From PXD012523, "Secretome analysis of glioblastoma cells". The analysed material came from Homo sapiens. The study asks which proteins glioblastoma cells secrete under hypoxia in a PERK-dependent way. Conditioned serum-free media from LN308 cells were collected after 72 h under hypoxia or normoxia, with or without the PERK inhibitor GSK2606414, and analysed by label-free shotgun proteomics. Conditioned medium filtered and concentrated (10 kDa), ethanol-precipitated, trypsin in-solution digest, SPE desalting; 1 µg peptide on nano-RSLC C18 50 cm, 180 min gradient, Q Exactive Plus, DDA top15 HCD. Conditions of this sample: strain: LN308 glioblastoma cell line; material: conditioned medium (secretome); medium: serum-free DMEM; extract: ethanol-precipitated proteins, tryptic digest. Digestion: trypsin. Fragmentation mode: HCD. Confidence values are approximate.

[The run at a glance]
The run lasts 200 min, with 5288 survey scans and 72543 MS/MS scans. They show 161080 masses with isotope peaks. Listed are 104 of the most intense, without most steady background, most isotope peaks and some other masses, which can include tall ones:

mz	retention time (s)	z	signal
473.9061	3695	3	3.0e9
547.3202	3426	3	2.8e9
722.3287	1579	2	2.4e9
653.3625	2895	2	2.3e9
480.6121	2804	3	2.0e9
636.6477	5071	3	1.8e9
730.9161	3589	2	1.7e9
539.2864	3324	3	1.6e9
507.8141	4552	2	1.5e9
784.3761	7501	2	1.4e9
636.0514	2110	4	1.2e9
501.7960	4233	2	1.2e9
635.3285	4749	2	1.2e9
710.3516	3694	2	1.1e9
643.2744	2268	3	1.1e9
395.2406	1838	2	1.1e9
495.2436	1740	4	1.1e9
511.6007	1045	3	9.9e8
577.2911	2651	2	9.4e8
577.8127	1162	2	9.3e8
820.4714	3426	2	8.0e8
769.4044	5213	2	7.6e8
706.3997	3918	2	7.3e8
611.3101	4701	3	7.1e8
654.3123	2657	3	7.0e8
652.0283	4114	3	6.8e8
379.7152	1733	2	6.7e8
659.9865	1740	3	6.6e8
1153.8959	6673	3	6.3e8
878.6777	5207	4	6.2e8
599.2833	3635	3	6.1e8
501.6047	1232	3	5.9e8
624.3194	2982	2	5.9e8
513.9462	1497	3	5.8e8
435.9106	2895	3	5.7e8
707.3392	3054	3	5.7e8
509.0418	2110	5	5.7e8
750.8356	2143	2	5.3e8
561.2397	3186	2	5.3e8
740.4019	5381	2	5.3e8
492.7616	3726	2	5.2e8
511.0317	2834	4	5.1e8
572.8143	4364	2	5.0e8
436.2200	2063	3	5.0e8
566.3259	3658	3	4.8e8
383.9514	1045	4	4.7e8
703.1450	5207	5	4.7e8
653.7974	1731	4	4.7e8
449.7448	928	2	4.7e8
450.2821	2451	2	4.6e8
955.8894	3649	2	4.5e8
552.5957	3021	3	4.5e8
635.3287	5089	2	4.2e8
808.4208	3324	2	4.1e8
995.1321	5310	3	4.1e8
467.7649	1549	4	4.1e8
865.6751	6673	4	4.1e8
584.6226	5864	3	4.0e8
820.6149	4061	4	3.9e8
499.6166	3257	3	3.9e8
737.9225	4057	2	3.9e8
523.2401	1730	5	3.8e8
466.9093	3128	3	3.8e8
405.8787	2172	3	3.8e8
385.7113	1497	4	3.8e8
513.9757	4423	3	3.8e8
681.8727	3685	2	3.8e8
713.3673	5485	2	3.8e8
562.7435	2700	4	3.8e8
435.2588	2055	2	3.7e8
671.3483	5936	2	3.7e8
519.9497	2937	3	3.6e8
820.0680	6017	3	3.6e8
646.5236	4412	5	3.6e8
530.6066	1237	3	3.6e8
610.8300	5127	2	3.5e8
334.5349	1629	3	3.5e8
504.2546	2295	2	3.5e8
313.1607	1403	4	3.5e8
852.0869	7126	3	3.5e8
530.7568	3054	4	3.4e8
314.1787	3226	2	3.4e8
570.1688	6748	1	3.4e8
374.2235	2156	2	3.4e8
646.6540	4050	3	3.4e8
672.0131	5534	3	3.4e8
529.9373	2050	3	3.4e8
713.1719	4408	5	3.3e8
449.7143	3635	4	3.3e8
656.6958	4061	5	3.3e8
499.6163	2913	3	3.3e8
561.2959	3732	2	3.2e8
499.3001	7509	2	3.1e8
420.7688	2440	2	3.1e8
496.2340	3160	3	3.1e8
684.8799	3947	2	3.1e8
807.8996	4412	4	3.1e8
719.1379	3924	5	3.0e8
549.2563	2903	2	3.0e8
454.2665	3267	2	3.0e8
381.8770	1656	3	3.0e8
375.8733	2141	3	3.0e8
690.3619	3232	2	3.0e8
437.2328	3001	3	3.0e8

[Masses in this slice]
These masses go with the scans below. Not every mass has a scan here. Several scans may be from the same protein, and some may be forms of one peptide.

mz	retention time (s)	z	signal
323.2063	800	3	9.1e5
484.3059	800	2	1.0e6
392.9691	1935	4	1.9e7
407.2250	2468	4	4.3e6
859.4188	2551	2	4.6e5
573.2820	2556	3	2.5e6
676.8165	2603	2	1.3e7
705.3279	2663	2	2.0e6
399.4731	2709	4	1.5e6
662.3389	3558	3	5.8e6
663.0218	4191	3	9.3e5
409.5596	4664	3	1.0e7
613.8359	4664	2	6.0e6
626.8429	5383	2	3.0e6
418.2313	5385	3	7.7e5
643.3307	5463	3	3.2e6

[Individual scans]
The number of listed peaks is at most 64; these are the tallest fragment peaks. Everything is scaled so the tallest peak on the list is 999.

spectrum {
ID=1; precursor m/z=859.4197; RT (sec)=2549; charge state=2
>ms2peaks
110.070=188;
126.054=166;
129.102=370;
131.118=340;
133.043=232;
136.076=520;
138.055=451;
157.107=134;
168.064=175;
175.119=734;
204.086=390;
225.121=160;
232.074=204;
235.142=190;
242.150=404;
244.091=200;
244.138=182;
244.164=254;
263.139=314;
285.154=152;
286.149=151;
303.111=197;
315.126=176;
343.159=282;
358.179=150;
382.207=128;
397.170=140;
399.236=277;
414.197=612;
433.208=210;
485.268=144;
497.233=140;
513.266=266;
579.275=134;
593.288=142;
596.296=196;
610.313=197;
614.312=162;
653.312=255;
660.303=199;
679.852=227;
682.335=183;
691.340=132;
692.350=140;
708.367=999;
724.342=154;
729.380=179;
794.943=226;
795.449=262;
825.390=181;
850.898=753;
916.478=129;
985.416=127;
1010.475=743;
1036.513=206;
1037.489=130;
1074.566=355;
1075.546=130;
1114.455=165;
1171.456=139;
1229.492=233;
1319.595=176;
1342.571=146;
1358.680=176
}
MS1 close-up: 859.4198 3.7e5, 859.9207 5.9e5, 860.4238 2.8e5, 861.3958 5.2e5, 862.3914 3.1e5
Top candidate: RELPPDQAEYC[Carbamidomethyl]IAR - good
Source protein: Alpha-actinin-4 (ACTN4, O43707) (or a close relative)
Explained peaks: 175.119 [y1 +R], 682.335 [y5], 1010.475 [y8 +QAE], 1319.595 [y11 +PPD], 660.303 [y11^2+], 286.149 [b2 +RE], 399.236 [b3 +L], 708.367 [b6 +PPD], 1036.513 [b9 +QAE], 157.107 [y1-H2O], 497.233 [y8-NH3^2+], 382.207 [b3-NH3], 691.340 [b6-NH3], 1342.571 [b11-NH3], 850.898 [prec-NH3^2+], 133.043 [C(cam) immonium], 136.076 [Y immonium]

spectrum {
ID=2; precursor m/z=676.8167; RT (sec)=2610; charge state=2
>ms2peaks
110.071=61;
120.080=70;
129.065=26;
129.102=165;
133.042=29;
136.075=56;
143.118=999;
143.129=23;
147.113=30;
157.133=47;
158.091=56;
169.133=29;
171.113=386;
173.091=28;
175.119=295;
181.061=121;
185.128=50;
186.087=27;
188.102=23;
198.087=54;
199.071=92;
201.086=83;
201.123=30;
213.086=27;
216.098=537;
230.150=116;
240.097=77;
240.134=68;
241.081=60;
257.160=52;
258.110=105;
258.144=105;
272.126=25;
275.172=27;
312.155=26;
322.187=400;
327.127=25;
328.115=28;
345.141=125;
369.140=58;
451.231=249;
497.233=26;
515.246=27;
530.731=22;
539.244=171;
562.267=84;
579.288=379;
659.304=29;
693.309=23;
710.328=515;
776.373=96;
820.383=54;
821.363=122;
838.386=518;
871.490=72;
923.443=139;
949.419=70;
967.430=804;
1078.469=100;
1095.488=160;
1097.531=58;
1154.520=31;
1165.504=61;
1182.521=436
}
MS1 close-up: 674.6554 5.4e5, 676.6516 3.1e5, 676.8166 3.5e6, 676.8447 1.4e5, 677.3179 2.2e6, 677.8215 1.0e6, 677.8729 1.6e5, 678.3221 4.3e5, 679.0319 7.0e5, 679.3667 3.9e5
Top candidate: GISQEQMQEFR - firm
Source protein: Alpha-actinin-4 (ACTN4, O43707)
Explained peaks: 175.119 [y1 +R], 322.187 [y2 +F], 451.231 [y3 +E], 579.288 [y4 +Q], 710.328 [y5 +M], 838.386 [y6 +Q], 967.430 [y7 +E], 1095.488 [y8 +Q], 1182.521 [y9 +S], 171.113 [b2 +GI], 258.144 [b3 +S], 515.246 [b5 +QE], 158.091 [y1-NH3], 562.267 [y4-NH3], 693.309 [y5-NH3], 820.383 [y6-H2O], 821.363 [y6-NH3], 949.419 [y7-H2O], 1078.469 [y8-NH3], 539.244 [y8-H2O^2+], 1165.504 [y9-NH3], 240.134 [b3-H2O], 497.233 [b5-H2O], 143.118 [a2], 230.150 [a3], 188.102 [SQ-CO internal], 198.087 [SQ-H2O internal], 201.123 [IS internal], 216.098 [SQ internal], 240.097 [QE-H2O internal], 258.110 [QE internal], 327.127 [SQE-H2O internal], 345.141 [SQE internal], 120.080 [F immonium]

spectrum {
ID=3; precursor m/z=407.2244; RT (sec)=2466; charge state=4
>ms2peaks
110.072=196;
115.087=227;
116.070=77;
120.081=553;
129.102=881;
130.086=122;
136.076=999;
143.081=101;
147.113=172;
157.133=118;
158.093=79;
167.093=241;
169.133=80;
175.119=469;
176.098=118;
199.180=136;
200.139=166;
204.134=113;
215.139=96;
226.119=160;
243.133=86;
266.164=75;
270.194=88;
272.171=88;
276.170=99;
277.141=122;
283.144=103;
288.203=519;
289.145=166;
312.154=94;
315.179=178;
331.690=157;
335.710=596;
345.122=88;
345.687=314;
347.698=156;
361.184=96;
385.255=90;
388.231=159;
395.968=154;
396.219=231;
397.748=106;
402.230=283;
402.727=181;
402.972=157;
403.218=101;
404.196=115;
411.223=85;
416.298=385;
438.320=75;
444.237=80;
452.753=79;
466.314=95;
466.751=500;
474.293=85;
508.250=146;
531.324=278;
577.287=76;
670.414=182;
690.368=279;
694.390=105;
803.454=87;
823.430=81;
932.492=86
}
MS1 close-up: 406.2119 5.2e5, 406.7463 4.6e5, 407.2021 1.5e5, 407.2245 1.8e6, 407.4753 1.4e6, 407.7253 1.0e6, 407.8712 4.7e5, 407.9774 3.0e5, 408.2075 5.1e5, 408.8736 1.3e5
Top candidate: [Carbamidomethyl]-HRPELIEYDKLR - tentative; alternatively H[Carbamidomethyl]RPELIEYDKLR - speculative; alternatively HRPE[Carbamidomethyl]LIEYDKLR - speculative
Source protein: Alpha-actinin-4 (ACTN4, O43707), if the peptide is right
Explained peaks (first sequence): 175.119 [y1 +R], 288.203 [y2 +L], 416.298 [y3 +K], 531.324 [y4 +D], 266.164 [y4^2+], 694.390 [y5 +Y], 347.698 [y5^2+], 823.430 [y6 +E], 176.098 [b2^2+ +[Carbamidomethyl]-HR], 577.287 [b4 +PE], 289.145 [b4^2+], 690.368 [b5 +L], 345.687 [b5^2+], 803.454 [b6 +I], 402.230 [b6^2+], 932.492 [b7 +E], 466.751 [b7^2+], 404.196 [b9^3+ +YD], 158.093 [y1-NH3], 270.194 [y2-H2O], 200.139 [y3-NH3^2+], 403.218 [y6-H2O^2+], 167.093 [a1], 402.972 [prec-NH3^4+], 215.139 [EL-CO internal], 243.133 [EL internal], 110.072 [H immonium], 136.076 [Y immonium]

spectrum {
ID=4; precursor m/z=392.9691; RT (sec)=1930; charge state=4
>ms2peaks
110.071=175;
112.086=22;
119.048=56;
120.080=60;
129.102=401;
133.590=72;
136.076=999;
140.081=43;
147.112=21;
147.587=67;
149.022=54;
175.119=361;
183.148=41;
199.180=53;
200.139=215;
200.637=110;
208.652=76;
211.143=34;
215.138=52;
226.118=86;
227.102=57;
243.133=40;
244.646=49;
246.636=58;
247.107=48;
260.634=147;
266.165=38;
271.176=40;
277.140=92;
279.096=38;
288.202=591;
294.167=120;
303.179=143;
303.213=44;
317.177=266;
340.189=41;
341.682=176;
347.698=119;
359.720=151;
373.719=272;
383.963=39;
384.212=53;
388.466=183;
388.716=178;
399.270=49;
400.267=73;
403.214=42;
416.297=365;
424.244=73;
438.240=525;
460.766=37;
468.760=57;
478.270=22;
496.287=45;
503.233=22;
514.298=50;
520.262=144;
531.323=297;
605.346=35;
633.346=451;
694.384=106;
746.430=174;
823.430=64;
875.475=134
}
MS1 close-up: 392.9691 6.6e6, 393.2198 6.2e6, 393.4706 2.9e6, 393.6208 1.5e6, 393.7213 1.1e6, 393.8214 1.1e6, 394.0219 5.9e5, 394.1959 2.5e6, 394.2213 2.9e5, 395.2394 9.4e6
Top candidate: HRPELIEYDKLR - firm
Source protein: Alpha-actinin-4 (ACTN4, O43707)
Explained peaks: 175.119 [y1 +R], 288.202 [y2 +L], 416.297 [y3 +K], 208.652 [y3^2+], 531.323 [y4 +D], 266.165 [y4^2+], 694.384 [y5 +Y], 347.698 [y5^2+], 823.430 [y6 +E], 468.760 [y7^2+ +I], 294.167 [b2 +HR], 147.587 [b2^2+], 520.262 [b4 +PE], 260.634 [b4^2+], 633.346 [b5 +L], 317.177 [b5^2+], 746.430 [b6 +I], 373.719 [b6^2+], 875.475 [b7 +E], 438.240 [b7^2+], 271.176 [y2-NH3], 399.270 [y3-NH3], 200.139 [y3-NH3^2+], 514.298 [y4-NH3], 403.214 [y6-H2O^2+], 277.140 [b2-NH3], 503.233 [b4-NH3], 388.466 [prec-H2O^4+], 388.716 [prec-NH3^4+], 215.138 [EL-CO internal], 227.102 [PE internal], 243.133 [EL internal], 279.096 [YD internal], 340.189 [PEL internal], 496.287 [RPEL internal], 110.071 [H immonium], 112.086 [R-NH3 immonium], 136.076 [Y immonium]

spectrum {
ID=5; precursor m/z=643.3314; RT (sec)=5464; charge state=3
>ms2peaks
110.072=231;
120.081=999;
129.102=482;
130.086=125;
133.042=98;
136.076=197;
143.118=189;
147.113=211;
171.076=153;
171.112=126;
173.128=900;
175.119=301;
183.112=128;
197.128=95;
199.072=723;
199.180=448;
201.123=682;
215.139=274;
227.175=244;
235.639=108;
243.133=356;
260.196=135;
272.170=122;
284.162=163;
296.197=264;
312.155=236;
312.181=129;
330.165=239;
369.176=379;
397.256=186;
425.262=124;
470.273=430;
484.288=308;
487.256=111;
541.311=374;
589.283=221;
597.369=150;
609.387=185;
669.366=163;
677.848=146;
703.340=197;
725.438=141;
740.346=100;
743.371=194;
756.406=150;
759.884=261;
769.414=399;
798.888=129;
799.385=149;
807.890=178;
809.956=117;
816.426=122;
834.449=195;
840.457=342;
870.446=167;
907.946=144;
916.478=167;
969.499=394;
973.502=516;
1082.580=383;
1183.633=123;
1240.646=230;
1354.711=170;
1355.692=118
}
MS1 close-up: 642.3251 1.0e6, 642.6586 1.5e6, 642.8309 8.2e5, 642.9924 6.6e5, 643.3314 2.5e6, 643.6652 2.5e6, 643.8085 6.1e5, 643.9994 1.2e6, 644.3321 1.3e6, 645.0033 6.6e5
Top candidate: ISIEMNGTLEDQLSHLK - firm
Source protein: Alpha-actinin-4 (ACTN4, O43707)
Explained peaks: 147.113 [y1 +K], 260.196 [y2 +L], 397.256 [y3 +H], 484.288 [y4 +S], 597.369 [y5 +L], 725.438 [y6 +Q], 840.457 [y7 +D], 969.499 [y8 +E], 1082.580 [y9 +L], 1183.633 [y10 +T], 1240.646 [y11 +G], 1354.711 [y12 +N], 677.848 [y12^2+], 743.371 [y13^2+ +M], 807.890 [y14^2+ +E], 907.946 [y16^2+ +SI], 201.123 [b2 +IS], 129.102 [y1-H2O], 130.086 [y1-NH3], 798.888 [y14-H2O^2+], 799.385 [y14-NH3^2+], 183.112 [b2-H2O], 296.197 [b3-H2O], 173.128 [a2], 312.155 [SIE-H2O internal], 330.165 [SIE internal], 110.072 [H immonium]

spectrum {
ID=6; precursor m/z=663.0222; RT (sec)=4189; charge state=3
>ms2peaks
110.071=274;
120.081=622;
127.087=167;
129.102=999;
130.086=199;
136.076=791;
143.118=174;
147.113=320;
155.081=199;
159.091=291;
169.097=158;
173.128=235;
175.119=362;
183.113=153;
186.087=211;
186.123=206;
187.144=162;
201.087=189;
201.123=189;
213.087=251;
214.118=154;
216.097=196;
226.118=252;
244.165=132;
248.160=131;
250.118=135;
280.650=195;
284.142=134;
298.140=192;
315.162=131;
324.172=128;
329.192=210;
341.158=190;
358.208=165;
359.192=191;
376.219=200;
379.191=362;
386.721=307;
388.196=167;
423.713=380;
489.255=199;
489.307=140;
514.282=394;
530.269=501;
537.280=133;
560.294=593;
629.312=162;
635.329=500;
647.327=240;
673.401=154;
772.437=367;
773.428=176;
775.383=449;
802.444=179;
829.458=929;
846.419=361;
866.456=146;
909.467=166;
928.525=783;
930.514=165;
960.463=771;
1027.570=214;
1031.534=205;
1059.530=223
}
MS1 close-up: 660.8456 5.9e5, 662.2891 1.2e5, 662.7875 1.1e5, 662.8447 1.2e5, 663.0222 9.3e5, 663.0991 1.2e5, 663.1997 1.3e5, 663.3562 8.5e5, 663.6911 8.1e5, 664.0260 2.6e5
Top candidate: [Carbamidomethyl]-RQFASQANVVGPWIQTK - fair
Source protein: Alpha-actinin-4 (ACTN4, O43707), if the peptide is right
Explained peaks: 147.113 [y1 +K], 248.160 [y2 +T], 376.219 [y3 +Q], 489.307 [y4 +I], 772.437 [y6 +PW], 386.721 [y6^2+], 829.458 [y7 +G], 928.525 [y8 +V], 489.255 [b3 +[Carbamidomethyl]-RQF], 560.294 [b4 +A], 280.650 [b4^2+], 647.327 [b5 +S], 775.383 [b6 +Q], 388.196 [b6^2+], 846.419 [b7 +A], 423.713 [b7^2+], 960.463 [b8 +N], 1059.530 [b9 +V], 530.269 [b9^2+], 129.102 [y1-H2O], 130.086 [y1-NH3], 358.208 [y3-H2O], 359.192 [y3-NH3], 329.192 [y5-H2O^2+], 629.312 [b5-H2O], 315.162 [b5-H2O^2+], 379.191 [b6-H2O^2+], 1031.534 [a9], 127.087 [GP-CO internal], 155.081 [GP internal], 186.087 [AN internal], 186.123 [NV-CO internal], 214.118 [NV internal], 216.097 [SQ internal], 284.142 [PW internal], 341.158 [GPW internal], 120.081 [F immonium], 159.091 [W immonium]

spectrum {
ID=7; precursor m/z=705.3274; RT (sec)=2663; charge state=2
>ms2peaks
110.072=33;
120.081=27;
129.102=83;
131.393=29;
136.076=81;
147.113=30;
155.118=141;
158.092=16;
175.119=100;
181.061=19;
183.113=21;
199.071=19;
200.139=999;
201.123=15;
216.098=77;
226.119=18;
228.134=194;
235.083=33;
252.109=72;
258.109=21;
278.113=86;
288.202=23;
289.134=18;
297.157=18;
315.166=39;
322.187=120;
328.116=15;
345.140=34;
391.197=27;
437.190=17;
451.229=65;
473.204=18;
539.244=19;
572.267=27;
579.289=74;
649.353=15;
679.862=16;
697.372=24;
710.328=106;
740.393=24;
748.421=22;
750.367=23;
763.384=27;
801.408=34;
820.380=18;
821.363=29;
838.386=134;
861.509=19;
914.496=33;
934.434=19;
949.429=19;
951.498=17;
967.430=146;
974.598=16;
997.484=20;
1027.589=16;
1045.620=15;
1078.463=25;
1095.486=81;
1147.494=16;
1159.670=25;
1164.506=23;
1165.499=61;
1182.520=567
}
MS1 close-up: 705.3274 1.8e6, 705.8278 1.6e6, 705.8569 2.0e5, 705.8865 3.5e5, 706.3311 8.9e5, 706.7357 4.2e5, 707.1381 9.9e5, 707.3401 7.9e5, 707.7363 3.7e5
Compared with scan 2, the neutral mass is about 57.02 Da heavier. The peaks in common include that scan's y2, y3, y4, y5, y6, y7, y8 and y9. Moved by the same mass: that scan's b2 to 228.134, b3 to 315.166, b5 to 572.267.
Top candidate: [Carbamidomethyl]-GISQEQMQEFR - tentative
Source protein: Alpha-actinin-4 (ACTN4, O43707), if the peptide is right
Explained peaks: 175.119 [y1 +R], 322.187 [y2 +F], 451.229 [y3 +E], 579.289 [y4 +Q], 710.328 [y5 +M], 838.386 [y6 +Q], 967.430 [y7 +E], 1095.486 [y8 +Q], 1182.520 [y9 +S], 228.134 [b2 +[Carbamidomethyl]-GI], 315.166 [b3 +S], 572.267 [b5 +QE], 158.092 [y1-NH3], 820.380 [y6-H2O], 821.363 [y6-NH3], 1078.463 [y8-NH3], 539.244 [y8-H2O^2+], 1164.506 [y9-H2O], 1165.499 [y9-NH3], 297.157 [b3-H2O], 200.139 [a2], 183.113 [IS-H2O internal], 201.123 [IS internal], 216.098 [SQ internal], 258.109 [QE internal], 345.140 [SQE internal], 120.081 [F immonium]

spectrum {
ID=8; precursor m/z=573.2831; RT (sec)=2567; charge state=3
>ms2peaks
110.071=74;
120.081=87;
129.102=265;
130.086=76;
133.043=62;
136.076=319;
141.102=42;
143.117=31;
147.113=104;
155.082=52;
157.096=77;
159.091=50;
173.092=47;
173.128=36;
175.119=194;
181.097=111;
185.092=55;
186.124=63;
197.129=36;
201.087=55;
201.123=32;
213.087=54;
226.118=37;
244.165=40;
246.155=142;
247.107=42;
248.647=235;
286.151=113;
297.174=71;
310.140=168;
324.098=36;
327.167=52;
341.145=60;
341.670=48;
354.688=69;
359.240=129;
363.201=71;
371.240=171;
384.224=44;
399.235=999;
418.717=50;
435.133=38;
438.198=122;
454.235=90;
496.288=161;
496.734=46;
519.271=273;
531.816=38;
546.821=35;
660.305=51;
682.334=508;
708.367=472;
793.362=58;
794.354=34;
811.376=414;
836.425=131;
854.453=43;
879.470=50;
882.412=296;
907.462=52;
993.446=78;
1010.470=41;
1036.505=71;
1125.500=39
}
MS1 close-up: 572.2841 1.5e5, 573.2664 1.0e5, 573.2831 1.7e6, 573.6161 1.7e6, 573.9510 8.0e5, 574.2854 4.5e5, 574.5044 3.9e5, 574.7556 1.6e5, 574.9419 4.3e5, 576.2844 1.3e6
The same neutral mass as scan 1, at another charge and at about the same time. Shared peaks include scan 1's b2, b3, b6, b9, y1, y5, y8 and y11^2+.
Top candidate: RELPPDQAEYC[Carbamidomethyl]IAR - firm
Source protein: Alpha-actinin-4 (ACTN4, O43707) (or a close relative)
Explained peaks: 175.119 [y1 +R], 246.155 [y2 +A], 359.240 [y3 +I], 519.271 [y4 +C[Carbamidomethyl]], 682.334 [y5 +Y], 341.670 [y5^2+], 811.376 [y6 +E], 882.412 [y7 +A], 1010.470 [y8 +Q], 1125.500 [y9 +D], 660.305 [y11^2+ +PP], 286.151 [b2 +RE], 399.235 [b3 +L], 496.288 [b4 +P], 248.647 [b4^2+], 297.174 [b5^2+ +P], 708.367 [b6 +D], 354.688 [b6^2+], 836.425 [b7 +Q], 418.717 [b7^2+], 907.462 [b8 +A], 454.235 [b8^2+], 1036.505 [b9 +E], 793.362 [y6-H2O], 794.354 [y6-NH3], 993.446 [y8-NH3], 496.734 [y8-H2O^2+], 371.240 [a3], 879.470 [a8], 173.092 [AE-CO internal], 185.092 [PD-CO internal], 201.087 [AE internal], 213.087 [PD internal], 310.140 [PPD internal], 341.145 [PDQ internal], 438.198 [PPDQ internal], 133.043 [C(cam) immonium], 136.076 [Y immonium]

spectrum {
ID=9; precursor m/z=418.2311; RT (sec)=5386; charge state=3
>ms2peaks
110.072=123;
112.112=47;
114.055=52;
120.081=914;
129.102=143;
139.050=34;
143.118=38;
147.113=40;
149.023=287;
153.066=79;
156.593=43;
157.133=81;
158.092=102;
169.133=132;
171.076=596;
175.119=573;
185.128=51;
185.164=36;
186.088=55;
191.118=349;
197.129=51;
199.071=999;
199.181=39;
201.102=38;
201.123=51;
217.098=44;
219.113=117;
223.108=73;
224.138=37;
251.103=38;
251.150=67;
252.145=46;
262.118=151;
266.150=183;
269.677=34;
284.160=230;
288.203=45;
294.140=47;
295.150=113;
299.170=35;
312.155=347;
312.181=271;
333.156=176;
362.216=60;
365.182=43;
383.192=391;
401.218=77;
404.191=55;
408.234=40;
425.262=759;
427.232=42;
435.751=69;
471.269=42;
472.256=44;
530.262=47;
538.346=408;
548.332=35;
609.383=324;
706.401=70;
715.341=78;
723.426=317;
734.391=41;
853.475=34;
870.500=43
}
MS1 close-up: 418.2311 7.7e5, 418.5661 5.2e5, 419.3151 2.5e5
Top candidate: [Delta:H(2)C(2)]-DGLAFNALIHR - good
Source protein: Alpha-actinin-4 (ACTN4, O43707) (or a close relative)
Explained peaks: 175.119 [y1 +R], 312.181 [y2 +H], 156.593 [y2^2+], 425.262 [y3 +I], 538.346 [y4 +L], 269.677 [y4^2+], 609.383 [y5 +A], 723.426 [y6 +N], 362.216 [y6^2+], 870.500 [y7 +F], 435.751 [y7^2+], 471.269 [y8^2+ +A], 199.071 [b2 +[Delta:H(2)C(2)]-DG], 312.155 [b3 +L], 383.192 [b4 +A], 530.262 [b5 +F], 715.341 [b7 +NA], 158.092 [y1-NH3], 295.150 [y2-NH3], 408.234 [y3-NH3], 706.401 [y6-NH3], 853.475 [y7-NH3], 365.182 [b4-H2O], 114.055 [a1], 171.076 [a2], 284.160 [a3], 157.133 [LA-CO internal], 185.128 [LA internal], 186.088 [NA internal], 191.118 [AF-CO internal], 219.113 [AF internal], 251.150 [IH internal], 262.118 [FN internal], 299.170 [NAL internal], 333.156 [AFN internal], 404.191 [AFNA internal], 110.072 [H immonium], 120.081 [F immonium]

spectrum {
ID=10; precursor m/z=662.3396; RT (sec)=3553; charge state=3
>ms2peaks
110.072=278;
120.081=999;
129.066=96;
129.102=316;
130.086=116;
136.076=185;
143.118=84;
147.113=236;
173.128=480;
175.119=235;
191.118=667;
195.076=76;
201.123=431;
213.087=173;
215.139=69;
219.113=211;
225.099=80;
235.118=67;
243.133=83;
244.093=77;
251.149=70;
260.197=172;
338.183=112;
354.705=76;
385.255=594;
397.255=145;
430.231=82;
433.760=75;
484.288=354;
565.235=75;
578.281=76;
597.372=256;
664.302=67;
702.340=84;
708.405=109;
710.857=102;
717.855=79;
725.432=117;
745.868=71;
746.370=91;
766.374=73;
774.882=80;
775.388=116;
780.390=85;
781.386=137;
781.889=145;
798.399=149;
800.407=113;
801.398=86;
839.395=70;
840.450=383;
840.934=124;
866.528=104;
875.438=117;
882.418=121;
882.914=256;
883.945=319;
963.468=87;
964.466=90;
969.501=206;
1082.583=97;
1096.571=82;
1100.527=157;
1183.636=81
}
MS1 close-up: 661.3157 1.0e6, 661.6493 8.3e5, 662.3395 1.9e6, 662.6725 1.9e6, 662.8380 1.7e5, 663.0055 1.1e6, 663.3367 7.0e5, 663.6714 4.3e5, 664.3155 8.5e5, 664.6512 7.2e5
Top candidate: ISIEM[Carbamidomethyl]NGTLEDQLSHLK - speculative; alternatively ISIE[Carbamidomethyl]MNGTLEDQLSHLK - speculative; alternatively [Carbamidomethyl]-ISIEMNGTLEDQLSHLK - speculative
Source protein: Alpha-actinin-4 (ACTN4, O43707), if the peptide is right
Explained peaks (first sequence): 147.113 [y1 +K], 260.197 [y2 +L], 397.255 [y3 +H], 484.288 [y4 +S], 597.372 [y5 +L], 725.432 [y6 +Q], 840.450 [y7 +D], 969.501 [y8 +E], 1082.583 [y9 +L], 1183.636 [y10 +T], 201.123 [b2 +IS], 129.102 [y1-H2O], 130.086 [y1-NH3], 708.405 [y6-NH3], 354.705 [y6-NH3^2+], 883.945 [y15-H2O^2+], 173.128 [a2], 338.183 [LSH internal], 110.072 [H immonium]

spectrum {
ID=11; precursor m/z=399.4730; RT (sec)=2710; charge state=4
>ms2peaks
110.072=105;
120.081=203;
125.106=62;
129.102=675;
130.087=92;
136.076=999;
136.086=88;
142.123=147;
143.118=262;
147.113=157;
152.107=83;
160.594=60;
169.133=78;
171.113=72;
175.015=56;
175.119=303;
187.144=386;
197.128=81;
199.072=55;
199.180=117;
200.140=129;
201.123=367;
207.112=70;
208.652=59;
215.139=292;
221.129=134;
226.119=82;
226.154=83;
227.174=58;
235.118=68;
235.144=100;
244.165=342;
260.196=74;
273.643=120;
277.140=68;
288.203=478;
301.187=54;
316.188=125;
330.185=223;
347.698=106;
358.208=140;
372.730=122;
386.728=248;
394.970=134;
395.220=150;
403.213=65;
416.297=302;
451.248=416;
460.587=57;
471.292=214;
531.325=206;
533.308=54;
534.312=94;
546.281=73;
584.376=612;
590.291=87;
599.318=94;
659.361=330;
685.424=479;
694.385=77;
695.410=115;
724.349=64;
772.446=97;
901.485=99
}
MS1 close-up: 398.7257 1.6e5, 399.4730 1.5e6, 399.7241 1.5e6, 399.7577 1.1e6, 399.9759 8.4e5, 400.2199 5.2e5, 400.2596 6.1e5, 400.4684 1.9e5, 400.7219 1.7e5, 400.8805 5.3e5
Against scan 4, the neutral mass is about 26.02 Da heavier. Shared peaks include that scan's y1, y2, y3, y3^2+, y4, y5 and y5^2+. Shifted by that mass, divided by the ion's charge: scan 4's b2^2+ to 160.594, b4 to 546.281, b4^2+ to 273.643, b5 to 659.361, b5^2+ to 330.185.
Top candidate: [Delta:H(2)C(2)]-HRPELIEYDKLR - tentative
Source protein: Alpha-actinin-4 (ACTN4, O43707), if the peptide is right
Explained peaks: 175.119 [y1 +R], 288.203 [y2 +L], 416.297 [y3 +K], 208.652 [y3^2+], 531.325 [y4 +D], 694.385 [y5 +Y], 347.698 [y5^2+], 160.594 [b2^2+ +[Delta:H(2)C(2)]-HR], 546.281 [b4 +PE], 273.643 [b4^2+], 659.361 [b5 +L], 330.185 [b5^2+], 772.446 [b6 +I], 386.728 [b6^2+], 901.485 [b7 +E], 451.248 [b7^2+], 590.291 [b9^2+ +YD], 200.140 [y3-NH3^2+], 403.213 [y6-H2O^2+], 136.086 [a1], 394.970 [prec-H2O^4+], 395.220 [prec-NH3^4+], 199.180 [LI-CO internal], 227.174 [LI internal], 110.072 [H immonium], 136.076 [Y immonium]

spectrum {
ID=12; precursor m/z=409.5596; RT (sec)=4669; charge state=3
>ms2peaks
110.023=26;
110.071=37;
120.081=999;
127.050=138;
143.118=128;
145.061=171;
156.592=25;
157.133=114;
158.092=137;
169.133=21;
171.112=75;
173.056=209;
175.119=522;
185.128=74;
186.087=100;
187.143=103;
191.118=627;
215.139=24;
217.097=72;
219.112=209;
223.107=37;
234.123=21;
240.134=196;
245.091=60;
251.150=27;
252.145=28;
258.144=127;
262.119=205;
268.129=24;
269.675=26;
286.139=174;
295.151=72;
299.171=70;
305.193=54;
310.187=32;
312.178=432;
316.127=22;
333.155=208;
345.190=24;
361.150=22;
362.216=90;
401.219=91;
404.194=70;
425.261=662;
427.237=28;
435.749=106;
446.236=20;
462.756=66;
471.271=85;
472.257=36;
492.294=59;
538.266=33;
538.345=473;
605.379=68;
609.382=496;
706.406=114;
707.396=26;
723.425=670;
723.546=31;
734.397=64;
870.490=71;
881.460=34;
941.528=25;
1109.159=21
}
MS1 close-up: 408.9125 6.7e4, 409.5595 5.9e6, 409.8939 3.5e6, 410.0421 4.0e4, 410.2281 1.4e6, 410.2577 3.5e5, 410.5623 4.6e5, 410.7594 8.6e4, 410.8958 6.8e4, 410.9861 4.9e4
Relative to scan 9, the neutral mass is about 26.01 Da lighter. Recurring here: that scan's y4, y4^2+, y5, y6, y6^2+, y7, y7^2+ and y8^2+. Moved by the same mass: that scan's b2 to 173.056, b3 to 286.139.
Top candidate: DGLAFNALIHR - firm
Source protein: Alpha-actinin-4 (ACTN4, O43707) (or a close relative)
Explained peaks: 175.119 [y1 +R], 312.178 [y2 +H], 156.592 [y2^2+], 425.261 [y3 +I], 538.345 [y4 +L], 269.675 [y4^2+], 609.382 [y5 +A], 305.193 [y5^2+], 723.425 [y6 +N], 362.216 [y6^2+], 870.490 [y7 +F], 435.749 [y7^2+], 941.528 [y8 +A], 471.271 [y8^2+], 173.056 [b2 +DG], 286.139 [b3 +L], 158.092 [y1-NH3], 295.151 [y2-NH3], 427.237 [y7-NH3^2+], 462.756 [y8-NH3^2+], 268.129 [b3-H2O], 145.061 [a2], 258.144 [a3], 143.118 [GL-CO internal], 157.133 [LA-CO internal], 171.112 [GL internal], 185.128 [LA internal], 186.087 [NA internal], 191.118 [AF-CO internal], 219.112 [AF internal], 234.123 [FN-CO internal], 251.150 [IH internal], 262.119 [FN internal], 299.171 [NAL internal], 333.155 [AFN internal], 404.194 [AFNA internal], 446.236 [LAFN internal], 110.071 [H immonium], 120.081 [F immonium]

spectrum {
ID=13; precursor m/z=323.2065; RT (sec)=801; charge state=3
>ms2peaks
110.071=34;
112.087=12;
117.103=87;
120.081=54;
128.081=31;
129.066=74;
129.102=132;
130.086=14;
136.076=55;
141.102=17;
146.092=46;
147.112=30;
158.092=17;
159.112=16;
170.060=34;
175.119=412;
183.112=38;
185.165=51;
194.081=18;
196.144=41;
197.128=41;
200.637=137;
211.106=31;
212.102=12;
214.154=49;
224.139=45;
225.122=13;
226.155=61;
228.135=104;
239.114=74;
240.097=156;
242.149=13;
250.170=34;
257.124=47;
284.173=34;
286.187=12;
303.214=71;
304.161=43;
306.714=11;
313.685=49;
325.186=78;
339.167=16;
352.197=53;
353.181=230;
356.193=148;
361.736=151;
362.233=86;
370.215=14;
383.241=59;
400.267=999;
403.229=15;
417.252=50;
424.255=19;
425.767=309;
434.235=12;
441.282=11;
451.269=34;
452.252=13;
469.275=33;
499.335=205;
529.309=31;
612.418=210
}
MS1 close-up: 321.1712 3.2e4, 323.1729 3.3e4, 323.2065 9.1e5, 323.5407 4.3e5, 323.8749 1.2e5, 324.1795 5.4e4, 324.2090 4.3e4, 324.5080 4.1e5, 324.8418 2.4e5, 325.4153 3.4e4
Top candidate: VQQLVPKR - firm
Source protein: Alpha-actinin-4 (ACTN4, O43707)
Explained peaks: 175.119 [y1 +R], 303.214 [y2 +K], 400.267 [y3 +P], 200.637 [y3^2+], 499.335 [y4 +V], 250.170 [y4^2+], 612.418 [y5 +L], 306.714 [y5^2+], 228.135 [b2 +VQ], 356.193 [b3 +Q], 469.275 [b4 +L], 158.092 [y1-NH3], 286.187 [y2-NH3], 383.241 [y3-NH3], 362.233 [y6-NH3^2+], 211.106 [b2-NH3], 339.167 [b3-NH3], 451.269 [b4-H2O], 452.252 [b4-NH3], 441.282 [a4], 197.128 [VP internal], 214.154 [QL-CO internal], 226.155 [PK internal], 242.149 [QL internal], 257.124 [QQ internal], 112.087 [R-NH3 immonium]

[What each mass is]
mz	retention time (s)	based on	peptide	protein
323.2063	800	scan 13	VQQLVPKR	ACTN4
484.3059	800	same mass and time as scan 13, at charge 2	VQQLVPKR	ACTN4
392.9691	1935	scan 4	HRPELIEYDKLR	ACTN4
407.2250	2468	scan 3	[Carbamidomethyl]-HRPELIEYDKLR (only a guess)	ACTN4, if the peptide is right
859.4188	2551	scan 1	RELPPDQAEYC[Carbamidomethyl]IAR	ACTN4 (or a close relative)
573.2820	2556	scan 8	RELPPDQAEYC[Carbamidomethyl]IAR	ACTN4 (or a close relative)
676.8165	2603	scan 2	GISQEQMQEFR	ACTN4
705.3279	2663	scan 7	[Carbamidomethyl]-GISQEQMQEFR (uncertain)	ACTN4, if the peptide is right
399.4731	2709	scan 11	[Delta:H(2)C(2)]-HRPELIEYDKLR (uncertain)	ACTN4, if the peptide is right
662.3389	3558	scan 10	ISIEM[Carbamidomethyl]NGTLEDQLSHLK (only a guess)	ACTN4, if the peptide is right
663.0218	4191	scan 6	[Carbamidomethyl]-RQFASQANVVGPWIQTK (uncertain)	ACTN4, if the peptide is right
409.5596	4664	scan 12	DGLAFNALIHR	ACTN4 (or a close relative)
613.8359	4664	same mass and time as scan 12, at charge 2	DGLAFNALIHR	ACTN4 (or a close relative)
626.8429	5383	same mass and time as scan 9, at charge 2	[Delta:H(2)C(2)]-DGLAFNALIHR	ACTN4 (or a close relative)
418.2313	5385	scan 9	[Delta:H(2)C(2)]-DGLAFNALIHR	ACTN4 (or a close relative)
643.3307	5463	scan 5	ISIEMNGTLEDQLSHLK	ACTN4

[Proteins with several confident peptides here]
- Scans 1, 2, 4, 5, 8, 9, 12 and 13: 6 peptides of Alpha-actinin-4 (ACTN4, O43707). These scans cover residues 194-216, 626-633, 675-691, 761-771 and 869-882 of its 911 residues. 2 of the peptides could also come from a close relative. Scans 3, 6, 7, 10 and 11 may belong here too.